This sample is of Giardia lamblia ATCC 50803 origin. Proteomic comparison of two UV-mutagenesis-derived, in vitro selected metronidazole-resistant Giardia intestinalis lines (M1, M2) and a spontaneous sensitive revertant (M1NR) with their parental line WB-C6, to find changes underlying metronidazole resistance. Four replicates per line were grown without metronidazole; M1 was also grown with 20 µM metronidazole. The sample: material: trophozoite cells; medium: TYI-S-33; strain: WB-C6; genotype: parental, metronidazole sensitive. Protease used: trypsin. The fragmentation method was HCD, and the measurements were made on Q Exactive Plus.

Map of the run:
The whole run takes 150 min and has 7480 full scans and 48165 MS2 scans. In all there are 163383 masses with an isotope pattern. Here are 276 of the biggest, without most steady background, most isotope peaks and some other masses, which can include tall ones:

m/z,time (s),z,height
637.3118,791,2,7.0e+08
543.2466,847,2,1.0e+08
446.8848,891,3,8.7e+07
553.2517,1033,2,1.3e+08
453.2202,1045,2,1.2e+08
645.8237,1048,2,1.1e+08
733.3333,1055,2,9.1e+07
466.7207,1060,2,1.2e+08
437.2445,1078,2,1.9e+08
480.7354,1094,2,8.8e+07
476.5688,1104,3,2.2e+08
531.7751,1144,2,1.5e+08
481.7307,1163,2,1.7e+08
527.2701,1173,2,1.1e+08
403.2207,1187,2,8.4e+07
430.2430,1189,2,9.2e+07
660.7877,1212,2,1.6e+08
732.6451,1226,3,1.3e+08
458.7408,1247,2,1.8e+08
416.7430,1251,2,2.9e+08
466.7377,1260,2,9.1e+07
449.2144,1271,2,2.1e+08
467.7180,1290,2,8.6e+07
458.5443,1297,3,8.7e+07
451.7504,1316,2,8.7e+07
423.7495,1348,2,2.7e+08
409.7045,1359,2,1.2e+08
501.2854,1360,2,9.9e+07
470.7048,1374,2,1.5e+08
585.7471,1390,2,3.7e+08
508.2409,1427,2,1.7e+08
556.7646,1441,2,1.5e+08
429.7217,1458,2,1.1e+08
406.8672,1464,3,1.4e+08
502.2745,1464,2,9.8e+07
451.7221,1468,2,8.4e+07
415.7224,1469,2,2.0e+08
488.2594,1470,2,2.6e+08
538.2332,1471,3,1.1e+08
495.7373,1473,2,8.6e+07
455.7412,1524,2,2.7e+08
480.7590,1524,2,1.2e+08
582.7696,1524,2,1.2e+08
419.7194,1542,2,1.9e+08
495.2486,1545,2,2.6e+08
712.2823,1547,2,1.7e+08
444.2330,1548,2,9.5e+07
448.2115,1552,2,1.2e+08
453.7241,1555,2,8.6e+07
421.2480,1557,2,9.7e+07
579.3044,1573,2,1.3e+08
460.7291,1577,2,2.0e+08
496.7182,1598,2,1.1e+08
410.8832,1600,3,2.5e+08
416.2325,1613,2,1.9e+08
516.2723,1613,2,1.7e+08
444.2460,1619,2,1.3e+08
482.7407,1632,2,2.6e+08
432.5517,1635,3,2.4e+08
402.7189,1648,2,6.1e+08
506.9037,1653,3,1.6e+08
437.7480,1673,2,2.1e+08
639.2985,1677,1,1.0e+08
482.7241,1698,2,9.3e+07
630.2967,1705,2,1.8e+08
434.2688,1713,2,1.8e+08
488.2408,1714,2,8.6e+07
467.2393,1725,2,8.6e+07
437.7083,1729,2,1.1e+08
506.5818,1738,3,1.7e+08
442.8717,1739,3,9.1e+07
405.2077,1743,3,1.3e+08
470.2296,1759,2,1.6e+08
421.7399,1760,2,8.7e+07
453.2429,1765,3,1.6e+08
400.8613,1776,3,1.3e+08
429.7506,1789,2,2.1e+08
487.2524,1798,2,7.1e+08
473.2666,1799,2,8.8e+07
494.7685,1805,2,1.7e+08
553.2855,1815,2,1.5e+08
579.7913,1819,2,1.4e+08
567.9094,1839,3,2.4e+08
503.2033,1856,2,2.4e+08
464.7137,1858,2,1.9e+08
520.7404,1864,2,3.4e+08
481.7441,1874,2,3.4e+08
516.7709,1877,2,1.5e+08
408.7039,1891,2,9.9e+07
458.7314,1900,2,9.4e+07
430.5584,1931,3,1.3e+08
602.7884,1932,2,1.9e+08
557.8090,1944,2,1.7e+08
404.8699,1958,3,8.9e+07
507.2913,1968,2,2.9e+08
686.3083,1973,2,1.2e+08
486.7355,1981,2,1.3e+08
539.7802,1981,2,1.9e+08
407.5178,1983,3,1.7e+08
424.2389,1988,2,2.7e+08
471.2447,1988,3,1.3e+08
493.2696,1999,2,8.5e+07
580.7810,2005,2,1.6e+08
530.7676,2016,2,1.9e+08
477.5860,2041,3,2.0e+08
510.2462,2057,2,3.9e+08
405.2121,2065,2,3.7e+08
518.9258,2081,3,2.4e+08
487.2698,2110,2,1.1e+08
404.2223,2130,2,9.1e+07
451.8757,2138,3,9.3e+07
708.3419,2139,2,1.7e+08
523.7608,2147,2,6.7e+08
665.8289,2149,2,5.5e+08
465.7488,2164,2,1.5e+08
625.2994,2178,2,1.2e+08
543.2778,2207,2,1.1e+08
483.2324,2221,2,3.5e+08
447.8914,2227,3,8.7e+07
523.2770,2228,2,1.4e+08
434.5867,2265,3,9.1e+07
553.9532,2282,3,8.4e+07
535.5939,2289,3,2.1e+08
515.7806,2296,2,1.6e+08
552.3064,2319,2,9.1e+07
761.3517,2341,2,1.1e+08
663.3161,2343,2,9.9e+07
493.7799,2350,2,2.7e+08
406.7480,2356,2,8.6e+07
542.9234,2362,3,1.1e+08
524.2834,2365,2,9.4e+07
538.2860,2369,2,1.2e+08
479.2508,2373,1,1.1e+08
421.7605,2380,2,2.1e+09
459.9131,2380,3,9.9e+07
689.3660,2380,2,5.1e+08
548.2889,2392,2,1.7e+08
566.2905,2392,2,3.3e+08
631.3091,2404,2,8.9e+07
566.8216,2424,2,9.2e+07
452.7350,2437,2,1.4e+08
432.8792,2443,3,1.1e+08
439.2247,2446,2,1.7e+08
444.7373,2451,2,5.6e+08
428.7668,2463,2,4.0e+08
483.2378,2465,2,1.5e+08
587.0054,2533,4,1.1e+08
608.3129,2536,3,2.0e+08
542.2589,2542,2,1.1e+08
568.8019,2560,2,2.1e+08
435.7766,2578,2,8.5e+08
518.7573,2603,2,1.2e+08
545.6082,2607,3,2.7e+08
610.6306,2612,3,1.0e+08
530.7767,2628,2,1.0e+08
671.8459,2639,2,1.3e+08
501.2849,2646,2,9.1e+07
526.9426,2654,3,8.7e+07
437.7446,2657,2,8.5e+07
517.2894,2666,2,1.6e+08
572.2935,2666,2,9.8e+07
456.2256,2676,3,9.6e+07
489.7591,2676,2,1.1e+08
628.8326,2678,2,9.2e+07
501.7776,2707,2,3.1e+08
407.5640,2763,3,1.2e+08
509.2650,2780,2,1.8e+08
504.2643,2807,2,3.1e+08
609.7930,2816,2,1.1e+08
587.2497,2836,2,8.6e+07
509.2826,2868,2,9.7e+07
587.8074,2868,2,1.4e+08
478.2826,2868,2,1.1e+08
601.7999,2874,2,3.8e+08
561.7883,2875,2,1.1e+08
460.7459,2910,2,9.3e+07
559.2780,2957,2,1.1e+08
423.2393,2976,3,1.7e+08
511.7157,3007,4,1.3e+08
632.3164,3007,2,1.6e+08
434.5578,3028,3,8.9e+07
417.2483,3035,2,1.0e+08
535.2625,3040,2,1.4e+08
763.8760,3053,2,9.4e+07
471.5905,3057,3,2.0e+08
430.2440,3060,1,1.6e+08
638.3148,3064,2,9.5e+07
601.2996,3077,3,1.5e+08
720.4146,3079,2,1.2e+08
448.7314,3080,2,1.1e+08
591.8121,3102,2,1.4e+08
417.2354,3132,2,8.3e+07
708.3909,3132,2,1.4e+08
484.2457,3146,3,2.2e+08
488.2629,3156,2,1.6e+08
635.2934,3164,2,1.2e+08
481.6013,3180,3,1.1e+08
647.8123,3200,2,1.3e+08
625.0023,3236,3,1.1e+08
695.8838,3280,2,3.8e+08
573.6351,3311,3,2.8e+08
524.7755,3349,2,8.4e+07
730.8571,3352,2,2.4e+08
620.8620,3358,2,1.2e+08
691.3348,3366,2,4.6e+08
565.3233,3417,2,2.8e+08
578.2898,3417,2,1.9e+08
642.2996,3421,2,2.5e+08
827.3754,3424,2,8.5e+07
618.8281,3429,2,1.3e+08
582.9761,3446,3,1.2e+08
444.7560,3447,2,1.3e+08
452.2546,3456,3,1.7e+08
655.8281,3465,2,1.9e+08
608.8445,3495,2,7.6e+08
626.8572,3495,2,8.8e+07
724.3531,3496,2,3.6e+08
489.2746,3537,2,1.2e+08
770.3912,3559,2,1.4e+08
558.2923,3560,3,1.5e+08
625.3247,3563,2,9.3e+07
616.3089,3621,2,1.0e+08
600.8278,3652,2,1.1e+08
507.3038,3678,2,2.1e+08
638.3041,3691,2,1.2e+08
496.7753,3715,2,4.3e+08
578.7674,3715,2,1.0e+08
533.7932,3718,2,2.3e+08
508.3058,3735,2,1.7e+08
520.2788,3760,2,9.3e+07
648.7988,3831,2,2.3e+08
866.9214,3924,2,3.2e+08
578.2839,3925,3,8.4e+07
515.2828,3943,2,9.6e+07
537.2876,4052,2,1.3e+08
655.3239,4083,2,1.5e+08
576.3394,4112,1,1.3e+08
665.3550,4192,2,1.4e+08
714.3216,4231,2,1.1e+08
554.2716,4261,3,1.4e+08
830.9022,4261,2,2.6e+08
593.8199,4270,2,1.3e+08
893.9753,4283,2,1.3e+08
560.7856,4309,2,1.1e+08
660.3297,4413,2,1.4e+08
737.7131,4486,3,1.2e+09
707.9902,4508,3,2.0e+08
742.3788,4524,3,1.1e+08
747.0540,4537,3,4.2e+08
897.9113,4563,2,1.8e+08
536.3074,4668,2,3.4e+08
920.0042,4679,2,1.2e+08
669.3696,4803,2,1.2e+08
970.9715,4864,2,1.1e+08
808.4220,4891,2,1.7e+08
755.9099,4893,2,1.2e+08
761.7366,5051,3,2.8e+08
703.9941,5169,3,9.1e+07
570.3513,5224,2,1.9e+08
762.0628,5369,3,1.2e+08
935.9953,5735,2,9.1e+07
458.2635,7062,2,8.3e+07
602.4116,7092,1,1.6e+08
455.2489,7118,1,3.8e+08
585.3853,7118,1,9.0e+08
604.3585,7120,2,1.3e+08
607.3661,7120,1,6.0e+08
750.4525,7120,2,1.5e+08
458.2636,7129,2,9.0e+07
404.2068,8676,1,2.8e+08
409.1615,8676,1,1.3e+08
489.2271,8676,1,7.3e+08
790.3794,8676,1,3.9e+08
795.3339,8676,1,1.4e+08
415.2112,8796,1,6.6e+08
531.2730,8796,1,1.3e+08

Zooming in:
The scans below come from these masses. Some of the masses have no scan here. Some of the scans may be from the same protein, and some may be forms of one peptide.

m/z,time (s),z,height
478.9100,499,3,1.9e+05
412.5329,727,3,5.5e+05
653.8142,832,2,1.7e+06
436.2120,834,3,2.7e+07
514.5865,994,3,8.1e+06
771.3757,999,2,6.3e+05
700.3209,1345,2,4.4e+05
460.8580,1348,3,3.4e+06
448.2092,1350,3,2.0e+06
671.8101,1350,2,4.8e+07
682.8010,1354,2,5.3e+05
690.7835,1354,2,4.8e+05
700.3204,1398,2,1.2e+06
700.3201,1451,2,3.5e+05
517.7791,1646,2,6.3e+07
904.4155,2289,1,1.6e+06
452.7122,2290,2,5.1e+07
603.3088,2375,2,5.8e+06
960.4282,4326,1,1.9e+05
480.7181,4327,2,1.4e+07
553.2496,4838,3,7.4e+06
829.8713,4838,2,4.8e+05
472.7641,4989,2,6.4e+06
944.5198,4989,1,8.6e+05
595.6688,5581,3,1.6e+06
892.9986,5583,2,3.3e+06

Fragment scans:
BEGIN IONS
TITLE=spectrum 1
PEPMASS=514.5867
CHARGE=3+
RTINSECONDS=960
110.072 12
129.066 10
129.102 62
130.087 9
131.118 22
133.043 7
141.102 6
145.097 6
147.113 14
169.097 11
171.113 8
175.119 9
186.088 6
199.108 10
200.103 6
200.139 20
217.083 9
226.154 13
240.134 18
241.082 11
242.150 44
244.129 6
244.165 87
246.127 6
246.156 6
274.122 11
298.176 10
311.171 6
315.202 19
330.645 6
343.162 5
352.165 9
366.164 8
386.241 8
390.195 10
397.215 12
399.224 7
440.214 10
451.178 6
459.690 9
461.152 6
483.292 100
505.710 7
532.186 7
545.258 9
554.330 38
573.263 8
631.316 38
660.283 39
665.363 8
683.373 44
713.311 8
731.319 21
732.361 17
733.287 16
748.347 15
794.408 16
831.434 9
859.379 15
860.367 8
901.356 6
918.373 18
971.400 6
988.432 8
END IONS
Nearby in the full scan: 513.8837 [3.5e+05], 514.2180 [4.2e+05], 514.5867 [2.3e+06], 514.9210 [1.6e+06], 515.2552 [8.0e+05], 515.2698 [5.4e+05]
Rank 1: AKSEEDAQEAPAAPK, probability 0.99
Annotated peaks: 129.10 = y(1)-H2O; 130.09 = y(1)-NH3; 141.10 = int(AP-CO); 147.11 = y(1); 169.10 = int(AP); 200.10 = int(AQ); 200.14 = b(2); 217.08 = int(SE); 226.15 = y(2)-H2O; 240.13 = int(APA); 242.15 = y(5)++; 244.17 = y(2); 298.18 = y(3)-NH3; 311.17 = int(APAA); 315.20 = y(3); 330.65 = b(6)++; 366.16 = b(7)++; 386.24 = y(4); 397.22 = y(8)-H2O++; 461.15 = int(SEED); 483.29 = y(5); 545.26 = b(5); 554.33 = y(6); 660.28 = b(6); 665.36 = y(7)-H2O; 683.37 = y(7); 713.31 = b(7)-H2O; 731.32 = b(7); 794.41 = y(8)-NH3; 859.38 = b(8); 971.40 = b(9)-NH3

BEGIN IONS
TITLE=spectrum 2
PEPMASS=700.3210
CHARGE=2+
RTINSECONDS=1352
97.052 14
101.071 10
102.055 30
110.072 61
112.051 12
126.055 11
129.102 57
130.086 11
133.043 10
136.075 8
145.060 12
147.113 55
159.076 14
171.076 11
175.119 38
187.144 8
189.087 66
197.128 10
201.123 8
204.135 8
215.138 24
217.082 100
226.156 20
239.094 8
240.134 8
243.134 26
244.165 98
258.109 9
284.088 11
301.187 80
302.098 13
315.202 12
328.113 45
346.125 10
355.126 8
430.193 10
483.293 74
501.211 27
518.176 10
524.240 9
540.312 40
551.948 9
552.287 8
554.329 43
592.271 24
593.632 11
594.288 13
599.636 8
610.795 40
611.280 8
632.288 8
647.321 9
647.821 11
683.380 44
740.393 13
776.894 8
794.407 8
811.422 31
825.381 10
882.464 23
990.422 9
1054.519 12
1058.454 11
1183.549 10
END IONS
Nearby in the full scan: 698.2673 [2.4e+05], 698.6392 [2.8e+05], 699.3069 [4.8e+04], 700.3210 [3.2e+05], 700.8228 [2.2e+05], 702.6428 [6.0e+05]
Relative to scan 1, the neutral mass is about 142.11 Da lighter. Shared peaks include that scan's y(1), y(2), y(3), y(5), y(6) and y(7). Moved by the same mass: that scan's b(6) to 518.18 (b(4) here).
Rank 1: SEED(+57.02)AQEAPAAPK, probability 0.90
Annotated peaks: 101.07 = immonium Q; 102.06 = immonium E; 129.10 = y(1)-H2O; 130.09 = y(1)-NH3; 147.11 = y(1); 189.09 = a(2); 217.08 = b(2); 226.16 = y(2)-H2O; 240.13 = int(APA); 244.17 = y(2); 258.11 = int(QE); 284.09 = int(ED(+57.02)-H2O); 302.10 = int(ED(+57.02)); 315.20 = y(3); 328.11 = b(3)-H2O; 346.13 = b(3); 483.29 = y(5); 518.18 = b(4); 554.33 = y(6); 683.38 = y(7); 794.41 = y(8)-NH3; 811.42 = y(8); 882.46 = y(9); 1054.52 = y(10); 1183.55 = y(11)

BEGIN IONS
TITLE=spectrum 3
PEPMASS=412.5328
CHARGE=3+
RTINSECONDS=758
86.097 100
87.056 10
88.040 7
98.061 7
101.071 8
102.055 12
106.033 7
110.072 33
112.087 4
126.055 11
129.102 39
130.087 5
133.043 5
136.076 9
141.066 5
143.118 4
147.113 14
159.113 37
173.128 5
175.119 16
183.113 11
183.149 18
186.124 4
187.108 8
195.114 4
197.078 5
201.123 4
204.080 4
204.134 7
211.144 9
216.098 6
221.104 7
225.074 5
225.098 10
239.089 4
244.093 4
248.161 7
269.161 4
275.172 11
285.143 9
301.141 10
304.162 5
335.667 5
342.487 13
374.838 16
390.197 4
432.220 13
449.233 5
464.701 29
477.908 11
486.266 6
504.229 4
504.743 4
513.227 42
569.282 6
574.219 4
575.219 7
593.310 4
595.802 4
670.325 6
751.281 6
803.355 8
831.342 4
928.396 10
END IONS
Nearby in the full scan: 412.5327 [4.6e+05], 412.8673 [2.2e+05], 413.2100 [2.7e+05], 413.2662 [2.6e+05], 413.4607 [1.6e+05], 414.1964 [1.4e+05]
Rank 1: LPPPGSC(+57.02)HDAGK, probability 0.99
Annotated peaks: 86.10 = immonium L/I; 88.04 = immonium D; 110.07 = immonium H; 129.10 = y(1)-H2O; 130.09 = y(1)-NH3; 133.04 = immonium C(cam); 147.11 = y(1); 183.15 = a(2); 186.12 = y(2)-H2O; 187.11 = y(2)-NH3; 195.11 = int(PP); 204.13 = y(2); 211.14 = b(2); 244.09 = int(DAG); 275.17 = y(3); 342.49 = y(10)+++; 374.84 = y(11)+++; 390.20 = y(4); 464.70 = y(9)++; 513.23 = y(10)++; 831.34 = y(8); 928.40 = y(9)

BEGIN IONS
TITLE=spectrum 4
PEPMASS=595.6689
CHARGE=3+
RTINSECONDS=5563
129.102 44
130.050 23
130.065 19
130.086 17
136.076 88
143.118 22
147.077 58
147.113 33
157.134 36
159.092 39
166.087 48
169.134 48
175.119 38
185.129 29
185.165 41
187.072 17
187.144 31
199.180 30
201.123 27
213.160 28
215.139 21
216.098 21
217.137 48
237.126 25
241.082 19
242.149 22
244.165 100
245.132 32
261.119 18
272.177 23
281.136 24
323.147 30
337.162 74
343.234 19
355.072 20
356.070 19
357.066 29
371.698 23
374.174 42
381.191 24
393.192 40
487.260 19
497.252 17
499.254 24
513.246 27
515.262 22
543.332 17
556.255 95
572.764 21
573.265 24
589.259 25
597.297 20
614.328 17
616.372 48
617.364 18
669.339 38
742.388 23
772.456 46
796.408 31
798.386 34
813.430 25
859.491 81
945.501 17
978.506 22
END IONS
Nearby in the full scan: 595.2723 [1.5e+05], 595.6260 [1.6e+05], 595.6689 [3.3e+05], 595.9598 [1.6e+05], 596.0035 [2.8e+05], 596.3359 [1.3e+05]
Rank 1: WLNTVQALSGVSSVVPK, probability 0.99
Annotated peaks: 129.10 = y(1)-H2O; 130.09 = y(1)-NH3; 147.11 = y(1); 159.09 = immonium W; 244.17 = y(2); 272.18 = a(2); 343.23 = y(3); 497.25 = b(4)-H2O; 515.26 = b(4); 614.33 = b(5); 616.37 = y(6); 742.39 = b(6); 772.46 = y(8); 813.43 = b(7); 859.49 = y(9)

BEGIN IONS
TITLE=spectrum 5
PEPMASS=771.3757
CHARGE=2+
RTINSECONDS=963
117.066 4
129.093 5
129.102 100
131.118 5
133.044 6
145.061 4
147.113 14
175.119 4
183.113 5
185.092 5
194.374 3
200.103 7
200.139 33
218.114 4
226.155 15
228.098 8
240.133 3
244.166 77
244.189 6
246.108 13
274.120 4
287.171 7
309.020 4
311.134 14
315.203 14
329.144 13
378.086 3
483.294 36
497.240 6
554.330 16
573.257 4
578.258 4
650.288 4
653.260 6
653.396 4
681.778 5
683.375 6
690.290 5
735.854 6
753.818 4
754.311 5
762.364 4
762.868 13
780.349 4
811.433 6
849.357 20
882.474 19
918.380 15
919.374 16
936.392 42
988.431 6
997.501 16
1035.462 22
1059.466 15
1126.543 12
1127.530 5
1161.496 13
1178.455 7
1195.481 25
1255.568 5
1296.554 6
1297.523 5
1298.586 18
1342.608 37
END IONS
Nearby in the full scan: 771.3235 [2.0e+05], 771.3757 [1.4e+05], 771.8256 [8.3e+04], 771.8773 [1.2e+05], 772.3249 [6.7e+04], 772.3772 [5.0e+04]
The same neutral mass as scan 1, in a different charge state and at about the same time. The peaks in common include that scan's b(2), y(1), y(2), y(3), y(5), y(6) and y(7).
Rank 1: AKSEEDAQEAPAAPK, probability 0.99
Annotated peaks: 129.10 = y(1)-H2O; 147.11 = y(1); 183.11 = b(2)-NH3; 200.10 = int(AQ); 200.14 = b(2); 226.16 = y(2)-H2O; 240.13 = int(APA); 244.17 = y(2); 287.17 = b(3); 311.13 = int(AQE-H2O); 315.20 = y(3); 329.14 = int(AQE); 483.29 = y(5); 554.33 = y(6); 683.38 = y(7); 735.85 = y(14)++; 762.36 = parent-H2O++; 762.87 = parent-NH3++; 811.43 = y(8); 882.47 = y(9); 988.43 = b(9); 997.50 = y(10); 1059.47 = b(10); 1126.54 = y(11); 1255.57 = y(12); 1298.59 = b(13); 1342.61 = y(13)

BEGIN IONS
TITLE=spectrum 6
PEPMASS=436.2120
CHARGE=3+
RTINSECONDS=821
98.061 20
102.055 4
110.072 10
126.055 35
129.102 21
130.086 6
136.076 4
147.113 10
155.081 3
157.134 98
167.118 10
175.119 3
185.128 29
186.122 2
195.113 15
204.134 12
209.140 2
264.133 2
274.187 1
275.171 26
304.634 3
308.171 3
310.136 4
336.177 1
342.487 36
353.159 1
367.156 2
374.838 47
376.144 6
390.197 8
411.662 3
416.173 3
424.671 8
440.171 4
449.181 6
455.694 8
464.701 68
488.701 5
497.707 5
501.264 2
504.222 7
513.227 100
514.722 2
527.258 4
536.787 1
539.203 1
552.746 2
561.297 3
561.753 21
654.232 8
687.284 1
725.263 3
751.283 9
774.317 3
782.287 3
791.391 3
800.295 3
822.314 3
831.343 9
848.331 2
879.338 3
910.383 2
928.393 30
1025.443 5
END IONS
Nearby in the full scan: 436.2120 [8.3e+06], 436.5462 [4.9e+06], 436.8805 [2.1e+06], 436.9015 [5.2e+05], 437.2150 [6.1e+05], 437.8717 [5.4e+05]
Compared with scan 3, this peptide measures about 71.04 Da heavier. The peaks in common include that scan's y(3), y(4), y(8), y(9), y(9)++, y(10)++, y(10)+++ and y(11)+++.
Rank 1: ALPPPGSC(+57.02)HDAGK, probability 0.99
Annotated peaks: 110.07 = immonium H; 129.10 = y(1)-H2O; 130.09 = y(1)-NH3; 147.11 = y(1); 155.08 = int(PG); 157.13 = a(2); 167.12 = b(2)-H2O; 185.13 = b(2); 186.12 = y(2)-H2O; 195.11 = int(PP); 204.13 = y(2); 264.13 = y(5)++; 275.17 = y(3); 342.49 = y(10)+++; 374.84 = y(11)+++; 390.20 = y(4); 416.17 = y(8)++; 455.69 = y(9)-H2O++; 464.70 = y(9)++; 504.22 = y(10)-H2O++; 513.23 = y(10)++; 527.26 = y(5); 539.20 = int(PGSC(+57.02)H); 552.75 = y(11)-H2O++; 561.75 = y(11)++; 654.23 = int(PGSC(+57.02)HD); 687.28 = y(6); 774.32 = y(7); 831.34 = y(8); 910.38 = y(9)-H2O; 928.39 = y(9); 1025.44 = y(10)

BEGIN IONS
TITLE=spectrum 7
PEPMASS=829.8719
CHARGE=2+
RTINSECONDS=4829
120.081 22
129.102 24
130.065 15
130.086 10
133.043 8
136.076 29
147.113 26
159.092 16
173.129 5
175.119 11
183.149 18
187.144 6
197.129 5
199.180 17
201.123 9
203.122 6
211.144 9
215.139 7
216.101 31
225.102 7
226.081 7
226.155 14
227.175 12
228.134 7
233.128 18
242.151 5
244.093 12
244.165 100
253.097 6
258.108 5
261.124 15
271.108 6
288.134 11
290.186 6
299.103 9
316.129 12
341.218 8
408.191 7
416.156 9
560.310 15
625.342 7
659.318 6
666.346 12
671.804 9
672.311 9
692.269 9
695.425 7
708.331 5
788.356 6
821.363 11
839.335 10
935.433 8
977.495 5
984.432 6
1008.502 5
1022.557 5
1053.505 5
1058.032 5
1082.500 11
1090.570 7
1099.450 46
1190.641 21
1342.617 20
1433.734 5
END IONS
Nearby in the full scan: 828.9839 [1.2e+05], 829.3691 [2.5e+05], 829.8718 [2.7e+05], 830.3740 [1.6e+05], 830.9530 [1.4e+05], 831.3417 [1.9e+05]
Rank 1: WEPYFFEHYDPK with an M+1 precursor, probability 0.99
Annotated peaks: 120.08 = immonium F; 129.10 = y(1)-H2O; 130.09 = y(1)-NH3; 136.08 = immonium Y; 147.11 = y(1); 159.09 = immonium W; 226.16 = y(2)-H2O; 244.17 = y(2); 288.13 = a(2); 316.13 = b(2); 408.19 = int(PYF); 416.16 = int(HYD); 659.32 = y(5); 671.80 = y(10)++; 672.31 = y(10)++ 13C; 788.36 = y(6); 821.36 = int(PYFFEH); 935.43 = y(7); 1082.50 = y(8); 1342.62 = y(10)

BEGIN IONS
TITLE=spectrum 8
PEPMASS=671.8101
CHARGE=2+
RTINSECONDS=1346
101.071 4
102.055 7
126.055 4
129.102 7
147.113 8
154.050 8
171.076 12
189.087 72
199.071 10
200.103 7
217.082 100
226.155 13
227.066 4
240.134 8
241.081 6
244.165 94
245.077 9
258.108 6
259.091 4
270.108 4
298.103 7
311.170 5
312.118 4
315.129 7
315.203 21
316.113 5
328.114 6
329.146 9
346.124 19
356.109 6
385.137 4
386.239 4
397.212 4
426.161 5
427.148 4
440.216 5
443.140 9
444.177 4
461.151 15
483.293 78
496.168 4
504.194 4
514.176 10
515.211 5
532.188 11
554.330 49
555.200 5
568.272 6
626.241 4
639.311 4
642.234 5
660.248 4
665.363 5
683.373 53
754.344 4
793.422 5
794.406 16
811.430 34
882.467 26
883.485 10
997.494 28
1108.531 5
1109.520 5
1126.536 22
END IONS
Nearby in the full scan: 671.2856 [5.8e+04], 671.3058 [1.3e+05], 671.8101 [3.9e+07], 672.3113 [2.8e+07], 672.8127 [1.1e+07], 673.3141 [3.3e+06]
Against scan 2, the neutral mass is about 57.02 Da lighter. Recurring here: that scan's y(1), y(2), y(3), y(5), y(6), y(7), y(8) and y(9). Shifted by that mass: scan 2's b(4) to 461.15, y(10) to 997.49, y(11) to 1126.54.
Rank 1: SEEDAQEAPAAPK, probability 0.99
Annotated peaks: 101.07 = immonium Q; 102.06 = immonium E; 129.10 = y(1)-H2O; 147.11 = y(1); 189.09 = a(2); 199.07 = b(2)-H2O; 200.10 = int(AQ); 217.08 = b(2); 226.16 = y(2)-H2O; 227.07 = int(ED-H2O); 240.13 = int(APA); 241.08 = int(EE-H2O); 244.17 = y(2); 245.08 = int(ED); 258.11 = int(QE); 259.09 = int(EE); 298.10 = int(EDA-H2O); 311.17 = int(APAA); 315.13 = int(DAQ); 315.20 = y(3); 316.11 = int(EDA); 328.11 = b(3)-H2O; 329.15 = int(AQE); 346.12 = b(3); 386.24 = y(4); 397.21 = y(8)-H2O++; 443.14 = b(4)-H2O; 461.15 = b(4); 483.29 = y(5); 504.19 = a(5); 514.18 = b(5)-H2O; 532.19 = b(5); 554.33 = y(6); 642.23 = b(6)-H2O; 660.25 = b(6); 665.36 = y(7)-H2O; 683.37 = y(7); 793.42 = y(8)-H2O; 794.41 = y(8)-NH3; 811.43 = y(8); 882.47 = y(9); 997.49 = y(10); 1108.53 = y(11)-H2O; 1109.52 = y(11)-NH3; 1126.54 = y(11)

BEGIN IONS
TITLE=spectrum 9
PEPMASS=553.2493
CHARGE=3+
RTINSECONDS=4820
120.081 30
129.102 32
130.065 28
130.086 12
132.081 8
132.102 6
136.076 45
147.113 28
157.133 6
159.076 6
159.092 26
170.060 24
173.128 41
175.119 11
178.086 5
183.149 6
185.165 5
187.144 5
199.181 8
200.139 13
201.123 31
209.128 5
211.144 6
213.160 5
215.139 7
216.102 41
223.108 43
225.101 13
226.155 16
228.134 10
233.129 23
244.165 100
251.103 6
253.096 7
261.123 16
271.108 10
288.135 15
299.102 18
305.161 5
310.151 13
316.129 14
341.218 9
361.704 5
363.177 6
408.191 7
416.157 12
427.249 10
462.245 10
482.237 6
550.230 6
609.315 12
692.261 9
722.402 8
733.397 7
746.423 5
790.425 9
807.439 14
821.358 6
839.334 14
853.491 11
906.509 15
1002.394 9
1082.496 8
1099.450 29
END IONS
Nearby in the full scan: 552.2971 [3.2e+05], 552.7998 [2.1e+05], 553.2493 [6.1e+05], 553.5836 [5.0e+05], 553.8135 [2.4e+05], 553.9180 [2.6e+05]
Rank 1: WEPYFFEHYDPK, probability 0.80
Annotated peaks: 120.08 = immonium F; 129.10 = y(1)-H2O; 130.09 = y(1)-NH3; 136.08 = immonium Y; 147.11 = y(1); 159.09 = immonium W; 226.16 = y(2)-H2O; 244.17 = y(2); 288.14 = a(2); 316.13 = b(2); 408.19 = int(PYF); 416.16 = int(HYD); 821.36 = int(PYFFEH); 1082.50 = y(8)

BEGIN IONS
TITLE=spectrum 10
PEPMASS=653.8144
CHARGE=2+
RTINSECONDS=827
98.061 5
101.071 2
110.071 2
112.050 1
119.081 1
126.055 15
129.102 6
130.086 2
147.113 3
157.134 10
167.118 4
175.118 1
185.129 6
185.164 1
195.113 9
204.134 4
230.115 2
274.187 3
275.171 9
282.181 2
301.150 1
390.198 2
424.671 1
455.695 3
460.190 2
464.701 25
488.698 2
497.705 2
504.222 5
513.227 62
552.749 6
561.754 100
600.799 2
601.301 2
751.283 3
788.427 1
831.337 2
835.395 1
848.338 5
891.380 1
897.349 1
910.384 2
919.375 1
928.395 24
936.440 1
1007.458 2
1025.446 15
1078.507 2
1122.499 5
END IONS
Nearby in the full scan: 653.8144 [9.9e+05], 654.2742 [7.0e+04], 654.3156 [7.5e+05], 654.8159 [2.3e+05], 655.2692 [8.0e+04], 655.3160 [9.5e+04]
Same neutral mass as scan 6, in a different charge state and at about the same time. Shared peaks include that scan's y(3), y(4), y(8), y(9), y(9)++, y(10), y(10)++ and y(11)++.
Rank 1: ALPPPGSC(+57.02)HDAGK, probability 0.99
Annotated peaks: 110.07 = immonium H; 129.10 = y(1)-H2O; 130.09 = y(1)-NH3; 147.11 = y(1); 157.13 = a(2); 167.12 = b(2)-H2O; 185.13 = b(2); 195.11 = int(PP); 204.13 = y(2); 275.17 = y(3); 282.18 = b(3); 390.20 = y(4); 455.70 = y(9)-H2O++; 464.70 = y(9)++; 504.22 = y(10)-H2O++; 513.23 = y(10)++; 552.75 = y(11)-H2O++; 561.75 = y(11)++; 831.34 = y(8); 910.38 = y(9)-H2O; 928.40 = y(9); 1025.45 = y(10); 1122.50 = y(11)

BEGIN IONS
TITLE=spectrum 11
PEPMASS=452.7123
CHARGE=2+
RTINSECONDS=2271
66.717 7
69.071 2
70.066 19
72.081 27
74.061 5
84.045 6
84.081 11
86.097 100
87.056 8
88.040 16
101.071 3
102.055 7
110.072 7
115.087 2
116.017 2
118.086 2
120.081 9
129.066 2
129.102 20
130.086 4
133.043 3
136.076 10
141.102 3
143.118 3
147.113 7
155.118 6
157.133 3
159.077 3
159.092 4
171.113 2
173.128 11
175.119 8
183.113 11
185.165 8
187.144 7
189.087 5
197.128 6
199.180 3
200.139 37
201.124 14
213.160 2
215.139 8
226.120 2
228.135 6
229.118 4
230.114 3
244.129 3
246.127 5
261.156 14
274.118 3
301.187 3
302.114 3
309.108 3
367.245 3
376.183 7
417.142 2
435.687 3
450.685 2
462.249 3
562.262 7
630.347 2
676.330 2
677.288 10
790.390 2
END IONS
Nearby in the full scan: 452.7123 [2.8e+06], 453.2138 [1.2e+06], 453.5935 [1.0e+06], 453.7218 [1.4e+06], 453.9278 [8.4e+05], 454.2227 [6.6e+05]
Rank 1: NLDWDNK, probability 0.99
Annotated peaks: 84.08 = immonium K-NH3; 86.10 = immonium L/I; 87.06 = a(1); 88.04 = immonium D; 129.10 = y(1)-H2O; 130.09 = y(1)-NH3; 147.11 = y(1); 159.09 = immonium W; 200.14 = a(2); 201.12 = int(LD-CO); 228.14 = b(2); 229.12 = int(LD); 244.13 = y(2)-NH3; 261.16 = y(2); 274.12 = int(DW-CO); 302.11 = int(DW); 376.18 = y(3); 417.14 = int(DWD); 562.26 = y(4); 677.29 = y(5)

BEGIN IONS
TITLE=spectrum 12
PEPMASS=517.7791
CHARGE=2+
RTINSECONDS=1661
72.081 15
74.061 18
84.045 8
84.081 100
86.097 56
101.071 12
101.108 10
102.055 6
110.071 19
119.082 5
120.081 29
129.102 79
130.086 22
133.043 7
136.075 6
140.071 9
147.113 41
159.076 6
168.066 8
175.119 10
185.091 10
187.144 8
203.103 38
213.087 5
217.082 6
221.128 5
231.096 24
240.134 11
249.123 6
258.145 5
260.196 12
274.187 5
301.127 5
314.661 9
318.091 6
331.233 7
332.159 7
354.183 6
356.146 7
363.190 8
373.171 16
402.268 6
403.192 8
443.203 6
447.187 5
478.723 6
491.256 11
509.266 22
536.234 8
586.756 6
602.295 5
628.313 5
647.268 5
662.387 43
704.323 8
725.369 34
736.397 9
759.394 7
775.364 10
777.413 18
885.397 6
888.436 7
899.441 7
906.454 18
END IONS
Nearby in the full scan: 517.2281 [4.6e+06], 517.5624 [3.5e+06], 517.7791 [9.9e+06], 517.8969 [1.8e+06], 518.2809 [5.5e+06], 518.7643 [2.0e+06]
Rank 1: KEDPYAALK, probability 0.99
Annotated peaks: 84.05 = immonium E-H2O; 84.08 = immonium K-NH3; 86.10 = immonium L/I; 101.11 = a(1); 102.06 = immonium E; 129.10 = y(1)-H2O; 130.09 = y(1)-NH3; 136.08 = immonium Y; 147.11 = y(1); 240.13 = b(2)-H2O; 258.15 = b(2); 260.20 = y(2); 331.23 = y(3); 332.16 = int(PYA); 356.15 = b(3)-NH3; 373.17 = b(3); 402.27 = y(4); 447.19 = int(DPYA); 509.27 = parent-NH3++; 662.39 = y(6); 704.32 = b(6); 775.36 = b(7); 777.41 = y(7); 888.44 = b(8); 906.45 = y(8)

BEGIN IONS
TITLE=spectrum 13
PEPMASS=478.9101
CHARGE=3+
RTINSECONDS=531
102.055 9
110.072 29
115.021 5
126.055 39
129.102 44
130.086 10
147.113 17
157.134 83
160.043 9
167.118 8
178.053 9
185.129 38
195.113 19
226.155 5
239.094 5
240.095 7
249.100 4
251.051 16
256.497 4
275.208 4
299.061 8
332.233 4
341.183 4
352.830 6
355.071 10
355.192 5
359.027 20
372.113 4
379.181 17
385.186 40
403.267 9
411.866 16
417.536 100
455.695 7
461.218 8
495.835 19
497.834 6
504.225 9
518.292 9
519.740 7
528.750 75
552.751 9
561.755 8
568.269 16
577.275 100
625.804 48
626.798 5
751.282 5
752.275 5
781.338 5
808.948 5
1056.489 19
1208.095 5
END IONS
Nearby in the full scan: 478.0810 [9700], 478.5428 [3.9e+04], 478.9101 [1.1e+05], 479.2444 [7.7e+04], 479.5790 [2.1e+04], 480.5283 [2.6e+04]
Compared with scan 10, the neutral mass is about 128.09 Da heavier. Recurring here: that scan's b(2) and y(1). Shifted by that mass, divided by the ion's charge: that scan's y(2) to 332.23 (y(3) here), y(3) to 403.27 (y(4) here), y(4) to 518.29 (y(5) here), y(9) to 1056.49 (y(10) here), y(9)++ to 528.75 (y(10)++ here).
Rank 1: ALPPPGSC(+57.02)HDAGKK, probability 0.99
Annotated peaks: 110.07 = immonium H; 129.10 = y(1)-H2O; 130.09 = y(1)-NH3; 147.11 = y(1); 157.13 = a(2); 167.12 = b(2)-H2O; 185.13 = b(2); 195.11 = int(PP); 275.21 = y(2); 332.23 = y(3); 385.19 = y(11)+++; 403.27 = y(4); 417.54 = y(12)+++; 518.29 = y(5); 519.74 = y(10)-H2O++; 528.75 = y(10)++; 568.27 = y(11)-H2O++; 577.28 = y(11)++; 625.80 = y(12)++; 1056.49 = y(10)

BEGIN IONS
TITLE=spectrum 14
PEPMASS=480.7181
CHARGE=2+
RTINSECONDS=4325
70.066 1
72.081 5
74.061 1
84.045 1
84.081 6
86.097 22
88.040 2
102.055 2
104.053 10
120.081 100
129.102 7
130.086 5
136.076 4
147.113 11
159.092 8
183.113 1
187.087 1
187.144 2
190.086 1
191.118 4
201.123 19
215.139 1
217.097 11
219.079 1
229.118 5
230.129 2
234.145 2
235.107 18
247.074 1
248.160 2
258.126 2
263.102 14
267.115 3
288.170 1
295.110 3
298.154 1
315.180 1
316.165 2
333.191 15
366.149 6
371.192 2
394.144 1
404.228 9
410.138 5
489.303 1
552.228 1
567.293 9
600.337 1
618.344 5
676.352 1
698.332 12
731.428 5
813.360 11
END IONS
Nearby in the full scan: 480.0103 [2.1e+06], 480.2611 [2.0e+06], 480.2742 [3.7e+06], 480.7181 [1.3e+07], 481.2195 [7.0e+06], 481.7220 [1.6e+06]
Rank 1: FDMYAWK, probability 0.99
Annotated peaks: 84.08 = immonium K-NH3; 88.04 = immonium D; 104.05 = immonium M; 120.08 = immonium F; 129.10 = y(1)-H2O; 130.09 = y(1)-NH3; 136.08 = immonium Y; 147.11 = y(1); 159.09 = immonium W; 219.08 = int(DM-CO); 230.13 = int(AW-CO); 235.11 = a(2); 247.07 = int(DM); 258.13 = int(AW); 263.10 = b(2); 267.12 = int(MY-CO); 295.11 = int(MY); 315.18 = y(2)-H2O; 316.17 = y(2)-NH3; 333.19 = y(2); 366.15 = a(3); 394.14 = b(3); 404.23 = y(3); 410.14 = int(DMY); 552.23 = int(MYAW); 567.29 = y(4); 698.33 = y(5); 813.36 = y(6)

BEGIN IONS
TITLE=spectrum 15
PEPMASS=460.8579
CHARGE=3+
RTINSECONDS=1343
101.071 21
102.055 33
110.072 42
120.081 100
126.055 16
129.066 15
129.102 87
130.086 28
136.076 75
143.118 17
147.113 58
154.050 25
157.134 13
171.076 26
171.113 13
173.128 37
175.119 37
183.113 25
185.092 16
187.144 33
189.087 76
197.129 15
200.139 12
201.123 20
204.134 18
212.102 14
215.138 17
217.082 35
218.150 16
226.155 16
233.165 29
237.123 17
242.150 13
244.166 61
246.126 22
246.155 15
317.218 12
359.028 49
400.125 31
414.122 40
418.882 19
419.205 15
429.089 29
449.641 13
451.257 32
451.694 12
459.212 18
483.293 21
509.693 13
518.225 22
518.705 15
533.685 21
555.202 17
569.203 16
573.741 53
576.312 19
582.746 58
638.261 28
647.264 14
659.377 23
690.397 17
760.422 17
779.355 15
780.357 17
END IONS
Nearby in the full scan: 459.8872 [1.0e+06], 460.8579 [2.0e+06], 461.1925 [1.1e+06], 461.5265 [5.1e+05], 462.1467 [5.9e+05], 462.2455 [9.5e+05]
Against scan 2, this peptide measures about 19.08 Da lighter. Shared peaks include scan 2's b(2), y(1), y(2) and y(5).
Rank 1: SEEDAQEAPAAPK, carrying a calcium ion in place of two protons (+37.947 Da) at an undetermined site, probability 0.90
Annotated peaks: 101.07 = immonium Q; 102.06 = immonium E; 129.10 = y(1)-H2O; 130.09 = y(1)-NH3; 147.11 = y(1); 189.09 = a(2); 217.08 = b(2); 226.16 = y(2)-H2O; 242.15 = y(5)++; 244.17 = y(2); 483.29 = y(5); 518.23 = y(10)++; 573.74 = y(11)-H2O++; 582.75 = y(11)++; 638.26 = y(12)-H2O++; 647.26 = y(12)++

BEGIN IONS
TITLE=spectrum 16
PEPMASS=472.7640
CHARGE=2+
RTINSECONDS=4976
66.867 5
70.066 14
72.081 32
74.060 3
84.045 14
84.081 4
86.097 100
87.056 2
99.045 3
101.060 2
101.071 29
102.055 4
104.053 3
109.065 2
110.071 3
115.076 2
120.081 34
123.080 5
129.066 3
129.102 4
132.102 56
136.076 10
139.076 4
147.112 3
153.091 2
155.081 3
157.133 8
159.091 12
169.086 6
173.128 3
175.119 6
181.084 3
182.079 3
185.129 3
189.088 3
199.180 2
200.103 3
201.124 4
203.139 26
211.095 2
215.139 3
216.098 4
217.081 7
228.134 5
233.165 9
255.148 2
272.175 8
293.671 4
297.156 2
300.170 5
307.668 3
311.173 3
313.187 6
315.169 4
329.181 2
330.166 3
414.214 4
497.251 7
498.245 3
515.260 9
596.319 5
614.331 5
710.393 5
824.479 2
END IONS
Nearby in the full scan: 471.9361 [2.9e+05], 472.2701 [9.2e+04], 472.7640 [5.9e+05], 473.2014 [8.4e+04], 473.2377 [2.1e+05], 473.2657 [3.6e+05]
Rank 1: WLNTVQAL, probability 0.99
Annotated peaks: 72.08 = immonium V; 74.06 = immonium T; 84.05 = immonium Q-NH3; 86.10 = immonium L/I; 87.06 = immonium N; 101.07 = immonium Q; 132.10 = y(1); 159.09 = immonium W; 173.13 = int(TV-CO); 185.13 = y(2)-H2O; 200.10 = int(QA); 201.12 = int(TV); 203.14 = y(2); 216.10 = int(NT); 228.13 = int(LN); 272.18 = a(2); 297.16 = int(NTV-H2O); 300.17 = b(2); 311.17 = int(LNT-H2O); 313.19 = y(3)-H2O; 315.17 = int(NTV); 329.18 = int(LNT); 414.21 = b(3); 497.25 = b(4)-H2O; 515.26 = b(4); 596.32 = b(5)-H2O; 614.33 = b(5)

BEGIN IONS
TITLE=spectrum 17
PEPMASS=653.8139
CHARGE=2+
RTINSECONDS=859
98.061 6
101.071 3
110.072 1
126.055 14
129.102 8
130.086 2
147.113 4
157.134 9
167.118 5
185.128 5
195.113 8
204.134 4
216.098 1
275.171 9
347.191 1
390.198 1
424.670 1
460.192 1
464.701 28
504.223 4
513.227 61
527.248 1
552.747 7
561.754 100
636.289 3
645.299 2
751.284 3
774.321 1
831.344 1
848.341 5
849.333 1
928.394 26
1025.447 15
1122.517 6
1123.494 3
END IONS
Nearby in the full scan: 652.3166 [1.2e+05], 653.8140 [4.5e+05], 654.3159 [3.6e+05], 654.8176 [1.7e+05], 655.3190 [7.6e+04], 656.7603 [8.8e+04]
The same neutral mass as scan 6, in a different charge state. The peaks in common include that scan's y(4), y(7), y(8), y(9), y(9)++, y(10), y(10)++ and y(11)++.
Rank 1: ALPPPGSC(+57.02)HDAGK, probability 0.99
Annotated peaks: 110.07 = immonium H; 129.10 = y(1)-H2O; 130.09 = y(1)-NH3; 147.11 = y(1); 157.13 = a(2); 167.12 = b(2)-H2O; 185.13 = b(2); 195.11 = int(PP); 204.13 = y(2); 275.17 = y(3); 390.20 = y(4); 464.70 = y(9)++; 504.22 = y(10)-H2O++; 513.23 = y(10)++; 552.75 = y(11)-H2O++; 561.75 = y(11)++; 645.30 = parent-NH3++; 774.32 = y(7); 831.34 = y(8); 928.39 = y(9); 1025.45 = y(10)

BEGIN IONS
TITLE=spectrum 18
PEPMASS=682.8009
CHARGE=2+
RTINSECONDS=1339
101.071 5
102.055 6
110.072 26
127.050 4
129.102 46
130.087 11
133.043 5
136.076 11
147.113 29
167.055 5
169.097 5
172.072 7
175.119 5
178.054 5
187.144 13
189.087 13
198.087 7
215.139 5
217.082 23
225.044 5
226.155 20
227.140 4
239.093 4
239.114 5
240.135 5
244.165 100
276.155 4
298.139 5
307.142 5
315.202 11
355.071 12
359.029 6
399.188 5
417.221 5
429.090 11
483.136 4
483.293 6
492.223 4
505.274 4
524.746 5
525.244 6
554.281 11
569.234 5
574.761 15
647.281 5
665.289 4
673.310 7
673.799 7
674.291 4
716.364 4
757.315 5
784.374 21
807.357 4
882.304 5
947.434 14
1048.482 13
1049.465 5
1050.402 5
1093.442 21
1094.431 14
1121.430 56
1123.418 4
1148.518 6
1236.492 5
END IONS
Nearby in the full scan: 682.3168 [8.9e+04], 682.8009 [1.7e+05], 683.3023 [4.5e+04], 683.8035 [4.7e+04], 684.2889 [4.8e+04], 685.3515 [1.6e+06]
Against scan 8, this peptide measures about 21.98 Da heavier. Recurring here: scan 8's b(2), y(1), y(2), y(3) and y(5). Shifted by that mass: scan 8's b(4) to 483.14, y(11) to 1148.52.
Rank 1: SEEDAQEAPAAPK with a sodium ion in place of a proton (+21.982 Da) (unlocalised), probability 0.90
Annotated peaks: 101.07 = immonium Q; 102.06 = immonium E; 129.10 = y(1)-H2O; 130.09 = y(1)-NH3; 147.11 = y(1); 169.10 = int(AP); 189.09 = a(2); 217.08 = b(2); 226.16 = y(2)-H2O; 227.14 = y(2)-NH3; 240.14 = int(APA); 244.17 = y(2); 298.14 = int(EAP); 315.20 = y(3); 483.14 = b(4); 483.29 = y(5); 574.76 = y(11)++; 673.80 = parent-H2O++; 674.29 = parent-NH3++; 882.30 = b(8); 1050.40 = b(10); 1093.44 = a(11); 1121.43 = b(11); 1148.52 = y(11)

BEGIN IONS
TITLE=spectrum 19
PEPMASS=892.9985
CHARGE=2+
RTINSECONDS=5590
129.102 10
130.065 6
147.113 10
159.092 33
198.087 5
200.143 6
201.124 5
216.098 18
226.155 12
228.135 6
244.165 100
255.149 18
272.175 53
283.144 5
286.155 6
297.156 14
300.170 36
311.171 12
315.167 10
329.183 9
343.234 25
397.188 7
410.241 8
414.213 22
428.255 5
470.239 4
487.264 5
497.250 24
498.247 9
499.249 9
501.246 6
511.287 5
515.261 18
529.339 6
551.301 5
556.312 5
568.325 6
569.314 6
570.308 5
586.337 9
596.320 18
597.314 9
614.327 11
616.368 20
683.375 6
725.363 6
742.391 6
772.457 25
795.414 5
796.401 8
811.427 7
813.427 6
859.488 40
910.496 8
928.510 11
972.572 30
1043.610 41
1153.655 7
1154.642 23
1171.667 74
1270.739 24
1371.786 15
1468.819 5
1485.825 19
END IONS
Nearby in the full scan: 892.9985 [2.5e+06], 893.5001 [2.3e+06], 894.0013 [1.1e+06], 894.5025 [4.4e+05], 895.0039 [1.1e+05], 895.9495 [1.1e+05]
Same neutral mass as scan 4, in a different charge state and at about the same time. Recurring here: that scan's b(6), b(7), y(1), y(2), y(3), y(6), y(8) and y(9).
Rank 1: WLNTVQALSGVSSVVPK, probability 0.99
Annotated peaks: 129.10 = y(1)-H2O; 147.11 = y(1); 159.09 = immonium W; 198.09 = int(NT-H2O); 201.12 = int(TV); 216.10 = int(NT); 226.16 = y(2)-H2O; 228.14 = int(LN); 244.17 = y(2); 272.18 = a(2); 297.16 = int(NTV-H2O); 300.17 = b(2); 311.17 = int(LNT-H2O); 315.17 = int(NTV); 329.18 = int(LNT); 343.23 = y(3); 397.19 = b(3)-NH3; 414.21 = b(3); 487.26 = a(4); 497.25 = b(4)-H2O; 515.26 = b(4); 529.34 = y(5); 586.34 = y(12)++; 596.32 = b(5)-H2O; 614.33 = b(5); 616.37 = y(6); 725.36 = b(6)-NH3; 742.39 = b(6); 772.46 = y(8); 795.41 = b(7)-H2O; 796.40 = b(7)-NH3; 813.43 = b(7); 859.49 = y(9); 972.57 = y(10); 1043.61 = y(11); 1153.66 = y(12)-H2O; 1154.64 = y(12)-NH3; 1171.67 = y(12); 1270.74 = y(13); 1371.79 = y(14); 1485.83 = y(15)

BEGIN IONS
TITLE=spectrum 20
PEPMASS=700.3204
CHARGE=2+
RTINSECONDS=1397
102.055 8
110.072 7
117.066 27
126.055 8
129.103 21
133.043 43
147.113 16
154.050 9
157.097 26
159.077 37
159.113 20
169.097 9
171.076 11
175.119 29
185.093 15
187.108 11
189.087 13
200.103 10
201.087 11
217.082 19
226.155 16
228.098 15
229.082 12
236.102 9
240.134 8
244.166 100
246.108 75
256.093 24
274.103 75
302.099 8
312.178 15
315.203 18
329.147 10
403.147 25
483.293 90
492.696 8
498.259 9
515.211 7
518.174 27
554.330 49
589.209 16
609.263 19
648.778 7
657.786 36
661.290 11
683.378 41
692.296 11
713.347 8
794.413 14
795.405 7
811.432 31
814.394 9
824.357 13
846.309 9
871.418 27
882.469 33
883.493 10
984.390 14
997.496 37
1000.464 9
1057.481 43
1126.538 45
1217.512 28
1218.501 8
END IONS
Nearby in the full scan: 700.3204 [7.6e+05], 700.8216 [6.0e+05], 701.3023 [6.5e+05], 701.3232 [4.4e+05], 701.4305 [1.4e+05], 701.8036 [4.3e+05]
Rank 1: (+57.02)-SEEDAQEAPAAPK, probability 0.45; or SE(+57.02)EDAQEAPAAPK, probability 0.25
Too few site-determining ions to place the modification firmly.
Annotated peaks (top candidate): 102.06 = immonium E; 117.07 = a(1); 129.10 = y(1)-H2O; 147.11 = y(1); 169.10 = int(AP); 200.10 = int(AQ); 201.09 = int(EA); 226.16 = y(2)-H2O; 240.13 = int(APA); 244.17 = y(2); 246.11 = a(2); 256.09 = b(2)-H2O; 274.10 = b(2); 315.20 = y(3); 329.15 = int(AQE); 403.15 = b(3); 483.29 = y(5); 518.17 = b(4); 554.33 = y(6); 589.21 = b(5); 683.38 = y(7); 811.43 = y(8); 846.31 = b(7); 882.47 = y(9); 997.50 = y(10); 1126.54 = y(11)

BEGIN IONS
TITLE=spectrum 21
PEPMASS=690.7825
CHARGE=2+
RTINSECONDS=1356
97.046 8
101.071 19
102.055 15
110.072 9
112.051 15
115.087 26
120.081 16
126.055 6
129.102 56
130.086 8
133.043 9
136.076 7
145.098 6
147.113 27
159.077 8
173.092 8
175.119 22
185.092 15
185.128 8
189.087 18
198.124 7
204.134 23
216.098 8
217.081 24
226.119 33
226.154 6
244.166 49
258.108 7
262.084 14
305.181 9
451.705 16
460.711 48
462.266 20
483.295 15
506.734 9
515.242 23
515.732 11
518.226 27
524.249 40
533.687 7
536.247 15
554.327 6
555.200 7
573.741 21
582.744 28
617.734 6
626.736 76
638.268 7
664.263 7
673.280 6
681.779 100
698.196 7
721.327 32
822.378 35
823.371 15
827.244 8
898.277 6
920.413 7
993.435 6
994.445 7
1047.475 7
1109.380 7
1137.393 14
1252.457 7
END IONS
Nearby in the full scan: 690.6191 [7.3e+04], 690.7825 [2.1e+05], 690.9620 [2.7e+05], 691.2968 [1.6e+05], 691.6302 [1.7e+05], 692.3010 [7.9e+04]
The same neutral mass as scan 15, in a different charge state and at about the same time. A modification may sit on another residue here, which would move the fragments between the two sites. Recurring here: that scan's b(2), y(1), y(2), y(5), y(10)++ and y(11)++.
Rank 1: SEEDAQEAPAAPK, carrying a calcium ion in place of two protons (+37.947 Da) at an undetermined site, probability 0.90
Annotated peaks: 101.07 = immonium Q; 102.06 = immonium E; 129.10 = y(1)-H2O; 130.09 = y(1)-NH3; 147.11 = y(1); 189.09 = a(2); 217.08 = b(2); 226.15 = y(2)-H2O; 244.17 = y(2); 451.71 = y(9)-H2O++; 460.71 = y(9)++; 483.30 = y(5); 518.23 = y(10)++; 554.33 = y(6); 573.74 = y(11)-H2O++; 582.74 = y(11)++; 638.27 = y(12)-H2O++; 681.78 = parent-H2O++; 721.33 = y(7); 827.24 = b(7); 898.28 = b(8); 920.41 = y(9); 1137.39 = b(11)

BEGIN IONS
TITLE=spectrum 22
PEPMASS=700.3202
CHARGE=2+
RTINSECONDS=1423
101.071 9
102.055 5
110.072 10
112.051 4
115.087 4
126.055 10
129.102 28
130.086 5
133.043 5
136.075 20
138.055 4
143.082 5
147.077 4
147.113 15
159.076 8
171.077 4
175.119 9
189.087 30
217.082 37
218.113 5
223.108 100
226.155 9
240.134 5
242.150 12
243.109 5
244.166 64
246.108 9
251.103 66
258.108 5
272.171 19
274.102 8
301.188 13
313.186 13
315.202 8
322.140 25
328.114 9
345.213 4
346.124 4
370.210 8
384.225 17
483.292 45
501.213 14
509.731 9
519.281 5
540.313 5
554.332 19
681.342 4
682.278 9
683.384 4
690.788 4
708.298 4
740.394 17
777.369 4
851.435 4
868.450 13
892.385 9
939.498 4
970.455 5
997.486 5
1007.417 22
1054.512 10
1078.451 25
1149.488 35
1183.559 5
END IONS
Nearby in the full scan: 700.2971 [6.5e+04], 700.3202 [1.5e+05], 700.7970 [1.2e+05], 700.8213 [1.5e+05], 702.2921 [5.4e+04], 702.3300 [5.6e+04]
Same precursor as scan 2. A modification may sit on another residue here, which would move the fragments between the two sites. The peaks in common include scan 2's b(3), y(1), y(2), y(3), y(5), y(6), y(10) and y(11).
Rank 1: SEEDAQE(+57.02)APAAPK, probability 0.75
Annotated peaks: 101.07 = immonium Q; 102.06 = immonium E; 129.10 = y(1)-H2O; 130.09 = y(1)-NH3; 147.11 = y(1); 189.09 = a(2); 217.08 = b(2); 226.16 = y(2)-H2O; 240.13 = int(APA); 244.17 = y(2); 315.20 = y(3); 328.11 = b(3)-H2O; 346.12 = b(3); 483.29 = y(5); 554.33 = y(6); 740.39 = y(7); 868.45 = y(8); 939.50 = y(9); 1054.51 = y(10); 1183.56 = y(11)

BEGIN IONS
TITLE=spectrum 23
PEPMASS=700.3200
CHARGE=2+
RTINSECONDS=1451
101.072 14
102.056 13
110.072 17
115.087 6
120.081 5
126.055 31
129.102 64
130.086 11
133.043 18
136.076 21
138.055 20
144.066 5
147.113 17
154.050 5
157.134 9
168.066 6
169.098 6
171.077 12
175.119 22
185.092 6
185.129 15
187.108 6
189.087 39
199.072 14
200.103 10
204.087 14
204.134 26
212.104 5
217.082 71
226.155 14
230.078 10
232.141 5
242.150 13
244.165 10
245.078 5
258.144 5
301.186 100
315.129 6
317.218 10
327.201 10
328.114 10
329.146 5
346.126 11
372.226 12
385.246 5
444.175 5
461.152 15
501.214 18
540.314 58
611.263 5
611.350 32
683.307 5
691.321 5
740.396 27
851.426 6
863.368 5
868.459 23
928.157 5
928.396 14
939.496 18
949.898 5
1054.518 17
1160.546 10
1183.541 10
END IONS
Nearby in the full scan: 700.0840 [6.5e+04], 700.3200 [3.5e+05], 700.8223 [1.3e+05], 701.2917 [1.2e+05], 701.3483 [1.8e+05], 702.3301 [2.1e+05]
Rank 1: unassigned

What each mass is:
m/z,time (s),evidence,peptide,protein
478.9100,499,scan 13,ALPPPGSC(+57.02)HDAGKK,Elongation factor 1-gamma (A8BFR0)
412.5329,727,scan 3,LPPPGSC(+57.02)HDAGK,Elongation factor 1-gamma (A8BFR0)
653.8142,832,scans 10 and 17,ALPPPGSC(+57.02)HDAGK,Elongation factor 1-gamma (A8BFR0)
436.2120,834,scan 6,ALPPPGSC(+57.02)HDAGK,Elongation factor 1-gamma (A8BFR0)
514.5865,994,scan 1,AKSEEDAQEAPAAPK,Elongation factor 1-gamma (A8BFR0)
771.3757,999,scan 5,AKSEEDAQEAPAAPK,Elongation factor 1-gamma (A8BFR0)
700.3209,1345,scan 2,SEED(+57.02)AQEAPAAPK,Elongation factor 1-gamma (A8BFR0)
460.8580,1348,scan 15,SEEDAQEAPAAPK + a calcium ion in place of two protons (+37.947 Da) (site open),Elongation factor 1-gamma (A8BFR0)
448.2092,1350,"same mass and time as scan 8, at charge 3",SEEDAQEAPAAPK,Elongation factor 1-gamma (A8BFR0)
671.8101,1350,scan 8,SEEDAQEAPAAPK,Elongation factor 1-gamma (A8BFR0)
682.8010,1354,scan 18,"SEEDAQEAPAAPK plus a sodium ion in place of a proton (+21.982 Da), site not determined",Elongation factor 1-gamma (A8BFR0)
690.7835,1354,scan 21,SEEDAQEAPAAPK + a calcium ion in place of two protons (+37.947 Da) (site open),Elongation factor 1-gamma (A8BFR0)
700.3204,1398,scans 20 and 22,SEEDAQE(+57.02)APAAPK (uncertain),"Elongation factor 1-gamma (A8BFR0), if the peptide is right"
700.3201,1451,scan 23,no label,-
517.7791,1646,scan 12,KEDPYAALK,Elongation factor 1-gamma (A8BFR0)
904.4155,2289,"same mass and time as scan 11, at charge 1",NLDWDNK,Elongation factor 1-gamma (A8BFR0)
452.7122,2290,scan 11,NLDWDNK,Elongation factor 1-gamma (A8BFR0)
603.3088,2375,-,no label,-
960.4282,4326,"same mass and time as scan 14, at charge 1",FDMYAWK,Elongation factor 1-gamma (A8BFR0)
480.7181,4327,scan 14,FDMYAWK,Elongation factor 1-gamma (A8BFR0)
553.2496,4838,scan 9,WEPYFFEHYDPK (uncertain),"Elongation factor 1-gamma (A8BFR0), if the peptide is right"
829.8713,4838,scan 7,WEPYFFEHYDPK with an M+1 precursor,Elongation factor 1-gamma (A8BFR0)
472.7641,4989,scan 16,WLNTVQAL,Elongation factor 1-gamma (A8BFR0)
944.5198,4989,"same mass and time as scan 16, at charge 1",WLNTVQAL,Elongation factor 1-gamma (A8BFR0)
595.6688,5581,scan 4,WLNTVQALSGVSSVVPK,Elongation factor 1-gamma (A8BFR0)
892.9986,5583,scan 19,WLNTVQALSGVSSVVPK,Elongation factor 1-gamma (A8BFR0)

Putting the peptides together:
- Scans 1, 2, 3, 4, 5, 6, 7, 8, 10, 11, 12, 13, 14, 15, 16, 17, 18, 19 and 21: 11 peptides of Elongation factor 1-gamma (GL50803_0012102, A8BFR0). These scans cover residues 174-190, 207-251, 256-262 and 265-276 of its 402 residues. Scans 9, 20 and 22 may belong here too.